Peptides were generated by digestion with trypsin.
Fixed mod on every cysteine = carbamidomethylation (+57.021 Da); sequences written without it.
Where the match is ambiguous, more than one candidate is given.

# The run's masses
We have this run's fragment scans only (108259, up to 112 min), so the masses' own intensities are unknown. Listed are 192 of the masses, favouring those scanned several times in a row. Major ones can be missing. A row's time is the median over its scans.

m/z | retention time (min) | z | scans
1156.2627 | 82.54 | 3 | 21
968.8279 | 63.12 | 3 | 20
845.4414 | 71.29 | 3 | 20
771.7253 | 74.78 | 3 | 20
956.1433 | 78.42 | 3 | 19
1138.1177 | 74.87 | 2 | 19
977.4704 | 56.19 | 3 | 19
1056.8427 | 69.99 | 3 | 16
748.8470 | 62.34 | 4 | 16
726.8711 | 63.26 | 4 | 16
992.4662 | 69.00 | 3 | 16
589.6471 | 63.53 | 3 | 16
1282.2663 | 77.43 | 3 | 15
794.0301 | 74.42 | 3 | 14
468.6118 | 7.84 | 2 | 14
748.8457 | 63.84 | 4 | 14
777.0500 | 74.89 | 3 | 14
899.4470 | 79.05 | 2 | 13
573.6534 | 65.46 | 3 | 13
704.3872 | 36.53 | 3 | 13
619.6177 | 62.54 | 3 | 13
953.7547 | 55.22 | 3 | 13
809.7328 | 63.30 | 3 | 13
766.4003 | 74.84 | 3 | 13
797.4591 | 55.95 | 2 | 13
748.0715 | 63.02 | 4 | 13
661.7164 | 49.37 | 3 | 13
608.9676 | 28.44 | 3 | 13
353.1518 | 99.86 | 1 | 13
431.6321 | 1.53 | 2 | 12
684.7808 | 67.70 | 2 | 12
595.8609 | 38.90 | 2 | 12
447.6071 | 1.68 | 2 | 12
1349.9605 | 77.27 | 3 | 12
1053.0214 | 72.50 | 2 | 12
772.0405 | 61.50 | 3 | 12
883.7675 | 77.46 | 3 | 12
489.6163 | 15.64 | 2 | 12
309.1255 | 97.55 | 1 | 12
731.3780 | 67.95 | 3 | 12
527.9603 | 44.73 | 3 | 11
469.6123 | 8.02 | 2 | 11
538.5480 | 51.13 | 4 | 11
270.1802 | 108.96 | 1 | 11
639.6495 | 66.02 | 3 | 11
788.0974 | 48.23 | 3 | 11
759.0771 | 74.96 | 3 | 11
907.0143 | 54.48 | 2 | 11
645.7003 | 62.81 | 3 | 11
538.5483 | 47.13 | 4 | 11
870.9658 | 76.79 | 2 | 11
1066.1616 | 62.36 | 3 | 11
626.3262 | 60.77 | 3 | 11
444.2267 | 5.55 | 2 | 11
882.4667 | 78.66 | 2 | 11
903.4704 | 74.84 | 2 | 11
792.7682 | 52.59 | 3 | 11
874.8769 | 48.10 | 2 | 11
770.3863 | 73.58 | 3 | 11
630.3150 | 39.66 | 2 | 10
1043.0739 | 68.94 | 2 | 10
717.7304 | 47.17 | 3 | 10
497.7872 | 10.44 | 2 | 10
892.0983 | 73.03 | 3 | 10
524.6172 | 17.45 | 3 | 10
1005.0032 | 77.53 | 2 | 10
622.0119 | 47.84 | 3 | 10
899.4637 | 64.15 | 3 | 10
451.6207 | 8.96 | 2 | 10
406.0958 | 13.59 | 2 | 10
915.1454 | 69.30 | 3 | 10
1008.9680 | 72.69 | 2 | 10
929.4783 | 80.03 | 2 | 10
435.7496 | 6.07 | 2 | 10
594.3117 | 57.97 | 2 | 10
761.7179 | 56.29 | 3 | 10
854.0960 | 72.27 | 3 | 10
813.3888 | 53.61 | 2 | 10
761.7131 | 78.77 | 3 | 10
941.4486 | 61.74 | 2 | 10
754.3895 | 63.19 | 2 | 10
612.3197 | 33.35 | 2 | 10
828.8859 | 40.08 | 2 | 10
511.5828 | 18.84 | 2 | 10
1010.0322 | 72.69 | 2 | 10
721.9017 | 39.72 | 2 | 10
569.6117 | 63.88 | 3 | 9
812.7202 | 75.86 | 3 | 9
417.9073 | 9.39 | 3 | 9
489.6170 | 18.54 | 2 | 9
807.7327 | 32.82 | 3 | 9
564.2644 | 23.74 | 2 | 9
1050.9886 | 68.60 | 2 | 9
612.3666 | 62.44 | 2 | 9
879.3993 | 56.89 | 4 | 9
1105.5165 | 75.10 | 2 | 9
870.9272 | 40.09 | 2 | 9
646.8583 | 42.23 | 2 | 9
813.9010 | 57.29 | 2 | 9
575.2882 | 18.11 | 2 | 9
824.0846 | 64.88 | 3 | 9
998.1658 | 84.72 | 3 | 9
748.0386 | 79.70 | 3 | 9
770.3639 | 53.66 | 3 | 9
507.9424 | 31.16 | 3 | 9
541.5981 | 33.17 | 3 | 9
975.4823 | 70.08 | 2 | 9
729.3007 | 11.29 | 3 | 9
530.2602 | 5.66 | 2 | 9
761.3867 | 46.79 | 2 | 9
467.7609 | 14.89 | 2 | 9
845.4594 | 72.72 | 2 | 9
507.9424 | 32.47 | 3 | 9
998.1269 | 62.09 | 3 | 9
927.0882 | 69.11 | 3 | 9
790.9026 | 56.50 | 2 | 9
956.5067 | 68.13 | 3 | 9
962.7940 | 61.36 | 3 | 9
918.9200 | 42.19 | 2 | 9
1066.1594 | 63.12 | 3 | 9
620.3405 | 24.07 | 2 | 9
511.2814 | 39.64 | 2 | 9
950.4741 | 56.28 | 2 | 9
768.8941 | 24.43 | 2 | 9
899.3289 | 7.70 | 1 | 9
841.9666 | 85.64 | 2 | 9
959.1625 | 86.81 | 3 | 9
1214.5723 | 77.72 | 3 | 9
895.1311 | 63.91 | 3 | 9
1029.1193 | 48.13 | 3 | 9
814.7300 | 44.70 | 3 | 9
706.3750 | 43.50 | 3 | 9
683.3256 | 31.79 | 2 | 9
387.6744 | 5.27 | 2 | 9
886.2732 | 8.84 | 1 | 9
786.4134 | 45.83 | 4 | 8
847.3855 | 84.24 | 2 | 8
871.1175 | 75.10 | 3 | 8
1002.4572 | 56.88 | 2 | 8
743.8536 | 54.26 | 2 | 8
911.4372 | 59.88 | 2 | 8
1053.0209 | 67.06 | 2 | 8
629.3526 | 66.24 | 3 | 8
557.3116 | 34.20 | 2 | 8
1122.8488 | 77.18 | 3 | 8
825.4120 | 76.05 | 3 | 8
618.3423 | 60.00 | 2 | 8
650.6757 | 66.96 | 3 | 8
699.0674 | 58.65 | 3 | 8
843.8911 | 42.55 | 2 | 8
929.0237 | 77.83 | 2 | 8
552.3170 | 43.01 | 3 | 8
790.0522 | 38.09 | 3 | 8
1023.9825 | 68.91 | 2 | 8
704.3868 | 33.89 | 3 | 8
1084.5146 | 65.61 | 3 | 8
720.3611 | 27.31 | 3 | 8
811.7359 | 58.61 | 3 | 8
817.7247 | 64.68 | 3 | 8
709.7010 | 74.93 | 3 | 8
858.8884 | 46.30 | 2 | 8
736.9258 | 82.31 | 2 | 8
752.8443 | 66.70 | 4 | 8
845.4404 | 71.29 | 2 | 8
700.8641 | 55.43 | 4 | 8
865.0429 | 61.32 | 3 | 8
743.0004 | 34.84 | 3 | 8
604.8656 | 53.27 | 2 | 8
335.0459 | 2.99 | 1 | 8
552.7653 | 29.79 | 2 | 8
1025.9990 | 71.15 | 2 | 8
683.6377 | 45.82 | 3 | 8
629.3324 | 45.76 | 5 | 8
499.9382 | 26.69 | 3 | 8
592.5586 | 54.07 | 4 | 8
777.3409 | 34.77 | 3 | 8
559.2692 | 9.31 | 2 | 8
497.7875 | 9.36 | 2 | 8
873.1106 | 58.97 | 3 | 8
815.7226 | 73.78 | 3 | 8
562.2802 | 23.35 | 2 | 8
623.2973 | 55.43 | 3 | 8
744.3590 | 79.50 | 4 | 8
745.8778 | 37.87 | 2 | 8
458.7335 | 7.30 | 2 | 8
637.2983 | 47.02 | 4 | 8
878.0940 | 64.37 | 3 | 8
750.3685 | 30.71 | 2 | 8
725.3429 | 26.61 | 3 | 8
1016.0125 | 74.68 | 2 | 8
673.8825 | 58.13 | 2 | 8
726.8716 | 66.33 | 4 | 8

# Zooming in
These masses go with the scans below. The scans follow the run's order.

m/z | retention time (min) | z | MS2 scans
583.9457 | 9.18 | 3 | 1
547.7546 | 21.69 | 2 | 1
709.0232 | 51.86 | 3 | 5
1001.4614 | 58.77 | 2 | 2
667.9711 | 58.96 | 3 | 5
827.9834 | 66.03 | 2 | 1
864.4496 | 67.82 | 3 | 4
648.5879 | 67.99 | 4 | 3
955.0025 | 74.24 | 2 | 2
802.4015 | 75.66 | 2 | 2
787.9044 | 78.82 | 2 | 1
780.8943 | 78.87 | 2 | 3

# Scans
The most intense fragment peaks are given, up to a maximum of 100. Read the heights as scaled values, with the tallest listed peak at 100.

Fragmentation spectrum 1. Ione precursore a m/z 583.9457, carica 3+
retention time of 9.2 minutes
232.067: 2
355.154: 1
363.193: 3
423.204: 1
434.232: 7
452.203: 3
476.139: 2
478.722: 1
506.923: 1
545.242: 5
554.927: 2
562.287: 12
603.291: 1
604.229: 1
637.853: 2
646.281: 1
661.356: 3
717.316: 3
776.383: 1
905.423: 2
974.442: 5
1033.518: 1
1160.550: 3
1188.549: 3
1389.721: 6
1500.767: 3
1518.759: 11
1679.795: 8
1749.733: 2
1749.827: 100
Annotation: 363.19 -> y3 +TSR | 434.23 -> y4 +A | 562.29 -> y5 +Q | 661.36 -> y6 +V | 776.38 -> y7 +D | 905.42 -> y8 +E | 1033.52 -> y9 +K | 637.85 -> y11++ +KI | 1389.72 -> y12 +D | 1518.76 -> y13 +E | 506.92 -> y13+++ | 476.14 -> b4 | 604.23 -> b5 +K | 717.32 -> b6 +I | 423.20 -> b7++ +K | 974.44 -> b8 +E | 545.24 -> b9++ +D | 1188.55 -> b10 +V | 478.72 -> b8-H2O++ | 1160.55 -> a10 | 1749.83 -> precursor
First choice: ACEDKIKEDVQATSR (0.99)

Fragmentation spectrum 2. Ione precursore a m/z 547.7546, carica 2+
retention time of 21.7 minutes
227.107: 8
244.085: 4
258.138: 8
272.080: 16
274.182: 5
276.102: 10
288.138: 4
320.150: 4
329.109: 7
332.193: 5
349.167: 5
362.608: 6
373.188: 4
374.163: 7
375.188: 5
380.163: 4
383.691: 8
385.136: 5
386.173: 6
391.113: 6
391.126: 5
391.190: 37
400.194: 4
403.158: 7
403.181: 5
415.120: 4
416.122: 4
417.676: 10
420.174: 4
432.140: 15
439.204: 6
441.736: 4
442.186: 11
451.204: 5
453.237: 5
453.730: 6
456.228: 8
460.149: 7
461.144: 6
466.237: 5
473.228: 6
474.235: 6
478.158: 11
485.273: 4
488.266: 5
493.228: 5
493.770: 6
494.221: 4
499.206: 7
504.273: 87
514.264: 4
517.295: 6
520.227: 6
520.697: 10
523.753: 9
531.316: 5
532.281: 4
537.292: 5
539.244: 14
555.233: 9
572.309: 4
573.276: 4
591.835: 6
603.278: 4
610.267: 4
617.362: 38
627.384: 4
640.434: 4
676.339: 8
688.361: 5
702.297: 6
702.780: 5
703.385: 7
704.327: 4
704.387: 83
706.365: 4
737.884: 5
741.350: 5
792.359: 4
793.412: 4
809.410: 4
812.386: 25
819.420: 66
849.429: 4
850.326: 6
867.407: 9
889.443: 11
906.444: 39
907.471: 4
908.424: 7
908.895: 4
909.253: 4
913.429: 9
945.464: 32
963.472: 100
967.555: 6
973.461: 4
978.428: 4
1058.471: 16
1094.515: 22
Annotation: 391.19 -> y3 +SER | 504.27 -> y4 +L | 617.36 -> y5 +I | 704.39 -> y6 +S | 819.42 -> y7 +D | 906.44 -> y8 +S | 453.73 -> y8++ | 963.47 -> y9 +G | 276.10 -> b3 +MGS | 391.13 -> b4 +D | 478.16 -> b5 +S | 704.33 -> b7 +IL | 373.19 -> y3-H2O | 374.16 -> y3-NH3 | 889.44 -> y8-NH3 | 945.46 -> y9-H2O | 473.23 -> y9-H2O++ | 460.15 -> b5-H2O | 539.24 -> precursor-NH3++ | 1094.52 -> precursor | 403.18 -> int. SDSI
First choice: MGSDSILSER (0.99)

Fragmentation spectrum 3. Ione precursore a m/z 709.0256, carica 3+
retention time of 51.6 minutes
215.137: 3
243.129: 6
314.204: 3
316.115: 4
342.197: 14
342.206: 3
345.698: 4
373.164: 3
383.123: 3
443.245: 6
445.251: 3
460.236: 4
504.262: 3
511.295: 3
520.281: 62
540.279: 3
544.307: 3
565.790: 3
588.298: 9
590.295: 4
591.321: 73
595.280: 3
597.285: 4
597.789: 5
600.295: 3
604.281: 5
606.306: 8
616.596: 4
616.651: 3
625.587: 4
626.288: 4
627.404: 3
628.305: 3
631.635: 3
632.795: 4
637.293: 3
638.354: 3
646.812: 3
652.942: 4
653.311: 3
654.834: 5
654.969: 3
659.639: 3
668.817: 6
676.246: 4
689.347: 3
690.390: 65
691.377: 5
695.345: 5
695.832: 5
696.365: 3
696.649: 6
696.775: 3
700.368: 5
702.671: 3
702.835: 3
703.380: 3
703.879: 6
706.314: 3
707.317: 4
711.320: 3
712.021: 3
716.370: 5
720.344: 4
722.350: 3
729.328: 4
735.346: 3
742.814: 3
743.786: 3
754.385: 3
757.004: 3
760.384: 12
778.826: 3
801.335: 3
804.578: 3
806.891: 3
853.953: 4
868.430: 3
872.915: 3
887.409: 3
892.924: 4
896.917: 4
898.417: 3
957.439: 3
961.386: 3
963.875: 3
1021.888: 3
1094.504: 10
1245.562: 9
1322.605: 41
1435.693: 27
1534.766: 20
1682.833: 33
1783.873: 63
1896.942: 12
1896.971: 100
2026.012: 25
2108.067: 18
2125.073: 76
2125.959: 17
Annotation: 520.28 -> y4 | 591.32 -> y5 +A | 690.39 -> y6 +V | 345.70 -> y6++ | 638.35 -> y11++ | 760.38 -> y13++ +DE | 1682.83 -> y14 +Y | 1783.87 -> y15 +T | 1896.97 -> y16 +L | 2026.01 -> y17 +E | 342.21 -> b3 +VEL | 443.25 -> b4 +T | 606.31 -> b5 +Y | 597.29 -> b10++ | 1322.61 -> b11 +E | 1435.69 -> b12 +I | 1534.77 -> b13 +V | 565.79 -> y10-NH3++ | 588.30 -> b5-H2O | 314.20 -> a3 | 2125.07 -> precursor | 215.14 -> int. LT | 597.79 -> b10++ 13C
First choice: VELTYDEKTNEIVAPTFR (0.99)

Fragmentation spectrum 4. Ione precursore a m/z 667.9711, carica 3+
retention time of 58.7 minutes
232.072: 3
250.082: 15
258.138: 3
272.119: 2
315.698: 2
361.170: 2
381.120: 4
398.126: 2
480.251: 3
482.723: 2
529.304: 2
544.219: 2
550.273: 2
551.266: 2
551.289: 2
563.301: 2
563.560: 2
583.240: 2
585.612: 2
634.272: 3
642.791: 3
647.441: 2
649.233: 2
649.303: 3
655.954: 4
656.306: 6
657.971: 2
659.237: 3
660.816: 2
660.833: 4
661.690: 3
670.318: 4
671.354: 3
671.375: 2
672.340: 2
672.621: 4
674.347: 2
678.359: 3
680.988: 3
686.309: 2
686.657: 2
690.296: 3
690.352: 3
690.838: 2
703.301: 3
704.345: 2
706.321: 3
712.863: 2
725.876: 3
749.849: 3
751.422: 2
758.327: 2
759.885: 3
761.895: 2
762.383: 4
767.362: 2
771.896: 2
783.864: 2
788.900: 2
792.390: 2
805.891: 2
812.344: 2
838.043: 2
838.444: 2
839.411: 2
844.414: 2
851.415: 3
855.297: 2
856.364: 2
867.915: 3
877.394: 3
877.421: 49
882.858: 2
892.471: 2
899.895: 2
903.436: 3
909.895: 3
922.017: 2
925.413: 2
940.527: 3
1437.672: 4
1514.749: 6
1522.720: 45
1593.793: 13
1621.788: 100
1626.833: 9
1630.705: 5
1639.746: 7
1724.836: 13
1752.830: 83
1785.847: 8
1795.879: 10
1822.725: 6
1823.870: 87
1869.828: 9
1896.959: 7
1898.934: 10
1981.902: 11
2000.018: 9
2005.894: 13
Annotation: 250.08 -> y2 +AC | 381.12 -> y3 +M | 480.25 -> b5 | 551.29 -> b6 +A | 751.42 -> b8 +LS | 660.83 -> b13++ | 704.35 -> b14++ +S | 1522.72 -> b15 +D | 1621.79 -> b16 +V | 1752.83 -> b17 +M | 1823.87 -> b18 +A | 232.07 -> y2-H2O | 867.92 -> b17-H2O++ | 903.44 -> b18-H2O++ | 1593.79 -> a16 | 1724.84 -> a17
First choice: ALASHALSIFGDHSDVMAC (0.70); other (0.30)

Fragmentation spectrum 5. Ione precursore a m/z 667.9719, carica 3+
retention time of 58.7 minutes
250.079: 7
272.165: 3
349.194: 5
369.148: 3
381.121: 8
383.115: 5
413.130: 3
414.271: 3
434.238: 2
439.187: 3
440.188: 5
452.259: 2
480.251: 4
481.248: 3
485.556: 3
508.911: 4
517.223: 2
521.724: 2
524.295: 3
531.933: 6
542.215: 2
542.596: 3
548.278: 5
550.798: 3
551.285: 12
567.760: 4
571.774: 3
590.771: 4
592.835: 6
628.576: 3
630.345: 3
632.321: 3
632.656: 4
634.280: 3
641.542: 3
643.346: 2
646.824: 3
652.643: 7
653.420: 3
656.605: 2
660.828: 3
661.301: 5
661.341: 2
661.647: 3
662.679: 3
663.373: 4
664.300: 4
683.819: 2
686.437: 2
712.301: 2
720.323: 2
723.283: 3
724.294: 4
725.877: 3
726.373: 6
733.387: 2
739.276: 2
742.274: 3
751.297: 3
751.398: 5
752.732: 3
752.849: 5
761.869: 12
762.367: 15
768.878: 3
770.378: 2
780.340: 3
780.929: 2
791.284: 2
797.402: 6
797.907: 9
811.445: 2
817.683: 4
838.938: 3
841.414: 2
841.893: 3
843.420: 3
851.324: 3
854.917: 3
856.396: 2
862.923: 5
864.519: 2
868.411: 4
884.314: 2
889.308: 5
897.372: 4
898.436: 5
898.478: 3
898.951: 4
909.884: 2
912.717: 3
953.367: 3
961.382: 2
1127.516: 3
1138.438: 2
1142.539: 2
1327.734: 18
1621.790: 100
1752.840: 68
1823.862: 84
Annotation: 250.08 -> y2 +AC | 381.12 -> y3 +M | 1138.44 -> y10 | 480.25 -> b5 | 551.29 -> b6 +A | 751.40 -> b8 +LS | 660.83 -> b13++ | 761.87 -> b15++ +SD | 1621.79 -> b16 +V | 1752.84 -> b17 +M | 1823.86 -> b18 +A | 733.39 -> b8-H2O | 752.85 -> b15-H2O++ | 452.26 -> a5 | 439.19 -> int. HSDV | 762.37 -> b15++ 13C
First choice: ALASHALSIFGDHSDVMAC (0.85); other (0.15)

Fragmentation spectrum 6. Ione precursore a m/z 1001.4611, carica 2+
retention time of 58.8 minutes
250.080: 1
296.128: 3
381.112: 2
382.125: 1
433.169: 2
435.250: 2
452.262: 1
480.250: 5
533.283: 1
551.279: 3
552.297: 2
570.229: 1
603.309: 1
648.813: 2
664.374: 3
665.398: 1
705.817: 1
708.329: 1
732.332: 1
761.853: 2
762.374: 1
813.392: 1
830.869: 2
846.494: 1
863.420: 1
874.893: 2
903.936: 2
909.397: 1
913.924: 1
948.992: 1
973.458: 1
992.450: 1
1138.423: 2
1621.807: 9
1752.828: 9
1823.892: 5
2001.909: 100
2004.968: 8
The same neutral mass as scan 5, at another charge and at about the same time. Recurring here: scan 5's b5, b15++, b16, b17, b18, y2 and y10.
Annotation: 250.08 -> y2 +AC | 1138.42 -> y10 | 909.40 -> y17++ | 480.25 -> b5 | 664.37 -> b7 +AL | 761.85 -> b15++ | 1621.81 -> b16 +V | 1752.83 -> b17 +M | 1823.89 -> b18 +A | 533.28 -> b6-H2O | 846.49 -> b9-H2O | 452.26 -> a5 | 992.45 -> precursor-H2O++ | 2001.91 -> precursor
First choice: ALASHALSIFGDHSDVMAC (0.90)

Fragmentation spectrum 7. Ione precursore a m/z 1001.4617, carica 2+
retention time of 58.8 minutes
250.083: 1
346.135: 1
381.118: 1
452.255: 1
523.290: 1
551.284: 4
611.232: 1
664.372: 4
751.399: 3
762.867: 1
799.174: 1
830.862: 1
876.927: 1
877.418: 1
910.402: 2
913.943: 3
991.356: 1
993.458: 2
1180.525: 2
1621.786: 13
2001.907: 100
Same precursor as scan 6 and at about the same time. The peaks in common include scan 6's b7, b16 and y2.
Annotation: 250.08 -> y2 +AC | 381.12 -> y3 +M | 991.36 -> y9 | 551.28 -> b6 | 664.37 -> b7 +L | 751.40 -> b8 +S | 1621.79 -> b16 | 876.93 -> b17++ +M | 523.29 -> a6 | 2001.91 -> precursor
First choice: ALASHALSIFGDHSDVMAC (0.90)

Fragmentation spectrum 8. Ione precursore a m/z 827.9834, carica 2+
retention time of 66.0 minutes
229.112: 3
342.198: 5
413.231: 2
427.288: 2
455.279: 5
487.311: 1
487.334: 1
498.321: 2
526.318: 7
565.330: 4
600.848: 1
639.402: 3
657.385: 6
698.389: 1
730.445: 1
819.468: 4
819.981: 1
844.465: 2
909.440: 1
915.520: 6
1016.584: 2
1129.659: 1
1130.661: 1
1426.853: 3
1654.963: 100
Annotation: 487.31 -> y4 | 915.52 -> y8 | 1016.58 -> y9 +T | 1129.66 -> y10 +L | 565.33 -> y10++ | 600.85 -> y11++ +A | 657.39 -> y12++ +L | 1426.85 -> y13 +I | 229.11 -> b2 +DI | 342.20 -> b3 +I | 455.28 -> b4 +L | 526.32 -> b5 +A | 639.40 -> b6 +L | 698.39 -> b13++ | 427.29 -> a4 | 819.47 -> precursor-NH3++ | 1654.96 -> precursor | 1130.66 -> y10 13C
First choice: DIILALTGNKD[Methyl]NLLK (0.75); DIILALTGNK[Methyl]DNLLK (0.10); other (0.15)
Localization is not certain.

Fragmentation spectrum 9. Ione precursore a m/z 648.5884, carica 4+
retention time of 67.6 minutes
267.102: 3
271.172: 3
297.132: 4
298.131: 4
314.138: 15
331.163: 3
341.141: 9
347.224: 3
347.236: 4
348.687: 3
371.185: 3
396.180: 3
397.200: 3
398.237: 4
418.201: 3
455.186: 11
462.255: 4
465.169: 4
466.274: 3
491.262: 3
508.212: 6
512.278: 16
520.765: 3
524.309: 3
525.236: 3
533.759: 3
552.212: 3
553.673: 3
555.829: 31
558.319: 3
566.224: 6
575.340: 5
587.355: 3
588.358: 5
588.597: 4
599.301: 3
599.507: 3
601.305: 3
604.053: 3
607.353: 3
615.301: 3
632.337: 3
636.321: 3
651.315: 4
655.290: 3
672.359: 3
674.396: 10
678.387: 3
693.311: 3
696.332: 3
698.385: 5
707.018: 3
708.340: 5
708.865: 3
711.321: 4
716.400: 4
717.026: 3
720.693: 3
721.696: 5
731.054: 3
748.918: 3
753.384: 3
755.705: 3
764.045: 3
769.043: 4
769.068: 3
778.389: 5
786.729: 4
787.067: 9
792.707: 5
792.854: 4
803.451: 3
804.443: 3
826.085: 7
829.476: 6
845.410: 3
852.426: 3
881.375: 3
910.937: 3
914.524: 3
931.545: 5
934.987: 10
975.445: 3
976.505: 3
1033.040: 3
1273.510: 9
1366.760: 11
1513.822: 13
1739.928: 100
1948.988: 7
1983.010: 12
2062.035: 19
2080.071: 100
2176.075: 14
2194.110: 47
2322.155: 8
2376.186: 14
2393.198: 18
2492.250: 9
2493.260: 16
Annotation: 347.22 -> y3 +SLK | 462.26 -> y4 +D | 575.34 -> y5 +L | 674.40 -> y6 +V | 803.45 -> y7 +E | 931.55 -> y8 +K | 466.27 -> y8++ | 1366.76 -> y12 | 1513.82 -> y13 +F | 1739.93 -> y15 +PE | 934.99 -> y16++ +E | 1983.01 -> y17 +N | 2080.07 -> y18 +P | 2194.11 -> y19 +N | 2322.16 -> y20 +Q | 2393.20 -> y21 +A | 2492.25 -> y22 +V | 398.24 -> b4 | 512.28 -> b5 +N | 852.43 -> b8 +PNE | 558.32 -> y5-NH3 | 914.52 -> y8-NH3 | 748.92 -> y13-NH3++ | 2062.04 -> y18-H2O | 2176.08 -> y19-H2O | 2376.19 -> y21-NH3 | 341.14 -> int. PNE | 455.19 -> int. NPNE | 2493.26 -> y22 13C
First choice: VVAQNPNEPEFHQAVKEVLDSLK (0.99)

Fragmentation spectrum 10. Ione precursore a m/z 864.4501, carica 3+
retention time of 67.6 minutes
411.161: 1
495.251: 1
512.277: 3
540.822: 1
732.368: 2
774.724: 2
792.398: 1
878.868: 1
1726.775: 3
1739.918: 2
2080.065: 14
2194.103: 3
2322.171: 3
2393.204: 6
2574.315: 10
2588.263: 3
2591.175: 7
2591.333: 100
Same neutral mass as scan 9, at another charge and at about the same time. The peaks in common include scan 9's b5, y15, y18, y19, y20 and y21.
Annotation: 1739.92 -> y15 | 2080.07 -> y18 +PNE | 2194.10 -> y19 +N | 2322.17 -> y20 +Q | 774.72 -> y20+++ | 2393.20 -> y21 +A | 512.28 -> b5 | 495.25 -> b5-NH3 | 2591.33 -> precursor
First choice: VVAQNPNEPEFHQAVKEVLDSLK (0.60); other (0.40)

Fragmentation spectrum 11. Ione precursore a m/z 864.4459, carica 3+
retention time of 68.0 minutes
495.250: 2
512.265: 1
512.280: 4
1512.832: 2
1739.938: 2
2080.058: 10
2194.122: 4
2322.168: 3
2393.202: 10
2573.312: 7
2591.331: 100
The same neutral mass as scan 9, in a different charge state and at about the same time. Recurring here: that scan's b5, y15, y18, y19, y20 and y21.
Annotation: 1739.94 -> y15 | 2080.06 -> y18 +PNE | 2194.12 -> y19 +N | 2322.17 -> y20 +Q | 2393.20 -> y21 +A | 512.28 -> b5 | 495.25 -> b5-NH3 | 2591.33 -> precursor
First choice: VVAQNPNEPEFHQAVKEVLDSLK (0.60); other (0.40)

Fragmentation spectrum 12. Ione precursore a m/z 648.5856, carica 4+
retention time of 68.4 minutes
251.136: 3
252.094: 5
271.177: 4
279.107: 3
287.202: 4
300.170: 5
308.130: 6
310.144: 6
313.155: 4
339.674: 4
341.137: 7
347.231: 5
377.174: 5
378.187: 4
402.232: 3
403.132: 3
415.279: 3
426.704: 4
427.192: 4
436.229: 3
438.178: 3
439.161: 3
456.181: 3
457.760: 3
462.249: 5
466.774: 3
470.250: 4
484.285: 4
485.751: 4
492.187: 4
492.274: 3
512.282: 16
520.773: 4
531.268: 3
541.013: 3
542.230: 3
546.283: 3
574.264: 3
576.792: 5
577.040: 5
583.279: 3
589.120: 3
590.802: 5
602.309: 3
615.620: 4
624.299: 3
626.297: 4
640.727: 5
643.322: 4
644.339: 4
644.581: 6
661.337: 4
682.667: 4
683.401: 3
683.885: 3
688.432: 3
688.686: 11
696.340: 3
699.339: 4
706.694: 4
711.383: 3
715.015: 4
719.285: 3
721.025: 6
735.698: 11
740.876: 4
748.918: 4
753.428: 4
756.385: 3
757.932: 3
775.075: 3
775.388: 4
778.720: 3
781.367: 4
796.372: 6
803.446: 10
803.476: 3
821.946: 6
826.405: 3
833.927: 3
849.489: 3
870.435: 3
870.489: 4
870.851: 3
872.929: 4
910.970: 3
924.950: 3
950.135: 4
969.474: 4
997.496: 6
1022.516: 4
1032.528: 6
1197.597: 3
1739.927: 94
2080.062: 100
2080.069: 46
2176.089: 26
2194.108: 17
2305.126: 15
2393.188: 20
The same precursor as scan 9. Shared peaks include scan 9's b5, y3, y4, y7, y15, y18, y19 and y21.
Annotation: 347.23 -> y3 +SLK | 462.25 -> y4 +D | 803.45 -> y7 +EVL | 402.23 -> y7++ | 683.89 -> y12++ | 821.95 -> y14++ +EF | 1739.93 -> y15 +P | 2080.07 -> y18 +PNE | 2194.11 -> y19 +N | 2393.19 -> y21 +AQ | 512.28 -> b5 | 781.37 -> b14++ | 457.76 -> y8-NH3++ | 748.92 -> y13-NH3++ | 2176.09 -> y19-H2O | 2305.13 -> y20-NH3 | 484.29 -> a5 | 644.34 -> precursor-NH3++++ | 436.23 -> int. HQAV | 542.23 -> int. EFHQ
First choice: VVAQNPNEPEFHQAVKEVLDSLK (0.90)

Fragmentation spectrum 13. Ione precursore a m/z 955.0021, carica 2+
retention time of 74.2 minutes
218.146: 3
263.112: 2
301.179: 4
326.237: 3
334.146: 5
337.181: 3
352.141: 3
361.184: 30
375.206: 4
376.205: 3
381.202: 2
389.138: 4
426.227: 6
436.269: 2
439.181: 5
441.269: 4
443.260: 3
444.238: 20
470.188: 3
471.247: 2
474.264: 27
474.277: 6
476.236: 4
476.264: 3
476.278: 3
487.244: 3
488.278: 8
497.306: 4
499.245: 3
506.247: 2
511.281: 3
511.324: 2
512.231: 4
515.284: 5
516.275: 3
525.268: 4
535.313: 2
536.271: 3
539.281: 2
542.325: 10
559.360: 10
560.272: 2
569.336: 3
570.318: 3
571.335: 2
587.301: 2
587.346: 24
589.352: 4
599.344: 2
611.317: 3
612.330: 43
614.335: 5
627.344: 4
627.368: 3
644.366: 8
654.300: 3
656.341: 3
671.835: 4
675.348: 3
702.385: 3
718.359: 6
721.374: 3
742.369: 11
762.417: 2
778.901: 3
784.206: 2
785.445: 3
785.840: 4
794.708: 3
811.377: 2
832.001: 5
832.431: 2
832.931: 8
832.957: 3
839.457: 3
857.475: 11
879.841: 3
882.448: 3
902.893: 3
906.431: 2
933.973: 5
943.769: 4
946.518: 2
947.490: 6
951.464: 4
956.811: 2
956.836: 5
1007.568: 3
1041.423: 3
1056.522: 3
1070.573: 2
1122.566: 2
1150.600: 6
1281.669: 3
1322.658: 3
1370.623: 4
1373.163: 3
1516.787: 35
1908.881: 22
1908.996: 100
Annotation: 218.15 -> y2 +AK | 444.24 -> y4 +PE | 515.28 -> y5 +A | 612.33 -> y6 +P | 839.46 -> y8 +NL | 1150.60 -> y11 +PVD | 1322.66 -> y13 +GD | 718.36 -> y14++ +L | 361.18 -> b3 +VFN | 474.28 -> b4 +L | 587.35 -> b5 +L | 644.37 -> b6 +G | 1070.57 -> b10 | 426.23 -> y4-H2O | 569.34 -> b5-H2O | 570.32 -> b5-NH3 | 627.34 -> b6-NH3 | 742.37 -> b7-NH3 | 1909.00 -> precursor | 539.28 -> int. PVDNL
First choice: VFNLLGDPVDNLPAPEAK (0.99)

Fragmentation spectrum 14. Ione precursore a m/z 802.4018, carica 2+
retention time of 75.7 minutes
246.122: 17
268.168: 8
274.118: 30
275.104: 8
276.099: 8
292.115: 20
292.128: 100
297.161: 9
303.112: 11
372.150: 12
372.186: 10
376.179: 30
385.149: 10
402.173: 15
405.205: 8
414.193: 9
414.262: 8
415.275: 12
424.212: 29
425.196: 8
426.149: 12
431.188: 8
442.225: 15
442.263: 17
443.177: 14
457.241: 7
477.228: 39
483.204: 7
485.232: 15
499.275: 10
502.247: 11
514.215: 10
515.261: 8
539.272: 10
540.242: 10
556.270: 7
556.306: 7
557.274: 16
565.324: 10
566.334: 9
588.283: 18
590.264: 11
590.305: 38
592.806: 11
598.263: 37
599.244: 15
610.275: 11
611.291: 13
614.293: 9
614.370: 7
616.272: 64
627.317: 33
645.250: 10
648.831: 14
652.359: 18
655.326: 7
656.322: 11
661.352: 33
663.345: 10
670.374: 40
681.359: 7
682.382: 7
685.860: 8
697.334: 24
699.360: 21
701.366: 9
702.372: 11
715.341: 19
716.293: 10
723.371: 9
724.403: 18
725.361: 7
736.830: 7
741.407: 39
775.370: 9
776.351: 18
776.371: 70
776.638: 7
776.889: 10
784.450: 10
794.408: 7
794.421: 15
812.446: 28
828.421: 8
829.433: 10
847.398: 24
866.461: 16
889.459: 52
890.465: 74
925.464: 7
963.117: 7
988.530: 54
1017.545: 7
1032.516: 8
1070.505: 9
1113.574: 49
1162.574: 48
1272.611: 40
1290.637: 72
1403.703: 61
Annotation: -
First choice: no reliable match

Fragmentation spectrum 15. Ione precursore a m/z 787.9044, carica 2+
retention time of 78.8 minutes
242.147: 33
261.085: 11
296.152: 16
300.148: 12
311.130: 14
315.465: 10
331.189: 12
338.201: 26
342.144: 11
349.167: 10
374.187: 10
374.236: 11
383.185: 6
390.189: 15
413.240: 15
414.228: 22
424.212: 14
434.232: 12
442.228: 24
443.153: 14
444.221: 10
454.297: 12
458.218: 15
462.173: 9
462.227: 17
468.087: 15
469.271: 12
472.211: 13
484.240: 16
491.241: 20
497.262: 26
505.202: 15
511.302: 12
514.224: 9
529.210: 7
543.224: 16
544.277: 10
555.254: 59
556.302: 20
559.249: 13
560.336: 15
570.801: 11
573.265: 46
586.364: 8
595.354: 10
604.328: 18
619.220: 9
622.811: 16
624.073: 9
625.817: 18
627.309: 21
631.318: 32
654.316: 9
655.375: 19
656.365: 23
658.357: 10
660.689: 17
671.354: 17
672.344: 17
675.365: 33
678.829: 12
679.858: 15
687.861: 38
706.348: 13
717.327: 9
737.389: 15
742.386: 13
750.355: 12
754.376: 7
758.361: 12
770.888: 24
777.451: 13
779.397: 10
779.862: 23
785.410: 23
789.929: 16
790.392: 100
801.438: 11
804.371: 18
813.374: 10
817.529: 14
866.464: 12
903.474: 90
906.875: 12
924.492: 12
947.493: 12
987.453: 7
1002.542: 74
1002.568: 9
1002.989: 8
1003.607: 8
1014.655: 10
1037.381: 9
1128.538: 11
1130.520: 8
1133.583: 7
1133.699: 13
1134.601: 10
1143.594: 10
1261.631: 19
Annotation: -
First choice: not identified

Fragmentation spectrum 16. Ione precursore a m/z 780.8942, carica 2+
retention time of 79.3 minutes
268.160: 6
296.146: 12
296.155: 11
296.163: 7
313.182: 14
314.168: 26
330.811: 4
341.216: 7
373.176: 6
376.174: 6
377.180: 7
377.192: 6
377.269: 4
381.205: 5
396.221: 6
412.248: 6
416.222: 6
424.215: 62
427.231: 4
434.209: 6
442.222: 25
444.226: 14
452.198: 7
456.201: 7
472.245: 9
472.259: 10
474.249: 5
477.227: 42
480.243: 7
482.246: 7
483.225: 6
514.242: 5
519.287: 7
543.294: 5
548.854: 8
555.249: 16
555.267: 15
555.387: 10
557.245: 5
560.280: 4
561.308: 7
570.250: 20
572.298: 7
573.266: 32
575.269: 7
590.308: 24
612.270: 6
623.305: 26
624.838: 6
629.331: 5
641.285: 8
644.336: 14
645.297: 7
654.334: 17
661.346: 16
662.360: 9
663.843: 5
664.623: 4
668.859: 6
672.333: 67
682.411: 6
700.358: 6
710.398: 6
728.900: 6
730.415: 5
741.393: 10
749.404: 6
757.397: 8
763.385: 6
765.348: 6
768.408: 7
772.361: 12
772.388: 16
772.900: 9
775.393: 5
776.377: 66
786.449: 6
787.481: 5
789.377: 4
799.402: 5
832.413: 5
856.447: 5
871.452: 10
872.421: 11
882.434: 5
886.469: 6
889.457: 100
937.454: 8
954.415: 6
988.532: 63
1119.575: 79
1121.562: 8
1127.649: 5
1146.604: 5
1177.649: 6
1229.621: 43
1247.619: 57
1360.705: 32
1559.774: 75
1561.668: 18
Annotation: 376.17 -> y3 +NDK | 477.23 -> y4 +T | 590.31 -> y5 +L | 661.35 -> y6 +A | 776.38 -> y7 +D | 889.46 -> y8 +L | 988.53 -> y9 +V | 1119.58 -> y10 +M | 560.28 -> y10++ | 1247.62 -> y11 +Q | 1360.71 -> y12 +I | 314.17 -> b3 +EAI | 442.22 -> b4 +Q | 573.27 -> b5 +M | 672.33 -> b6 +V | 572.30 -> y5-H2O | 871.45 -> y8-H2O | 872.42 -> y8-NH3 | 1229.62 -> y11-H2O | 296.16 -> b3-H2O | 424.22 -> b4-H2O | 555.25 -> b5-H2O | 882.43 -> b8-H2O | 644.34 -> a6 | 772.39 -> precursor-NH3++ | 444.23 -> int. AIQM
First choice: EAIQMVLDALTNDK (0.99)

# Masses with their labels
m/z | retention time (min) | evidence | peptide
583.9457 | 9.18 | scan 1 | ACEDKIKEDVQATSR
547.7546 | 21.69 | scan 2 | MGSDSILSER
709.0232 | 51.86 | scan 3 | VELTYDEKTNEIVAPTFR
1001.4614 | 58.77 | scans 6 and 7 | ALASHALSIFGDHSDVMAC
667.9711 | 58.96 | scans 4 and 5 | ALASHALSIFGDHSDVMAC
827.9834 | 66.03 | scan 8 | DIILALTGNKD[Methyl]NLLK (site uncertain)
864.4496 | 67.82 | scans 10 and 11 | VVAQNPNEPEFHQAVKEVLDSLK (uncertain)
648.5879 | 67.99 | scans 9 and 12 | VVAQNPNEPEFHQAVKEVLDSLK
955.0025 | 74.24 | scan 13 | VFNLLGDPVDNLPAPEAK
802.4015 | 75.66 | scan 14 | not assigned
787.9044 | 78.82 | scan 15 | not assigned
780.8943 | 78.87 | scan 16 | EAIQMVLDALTNDK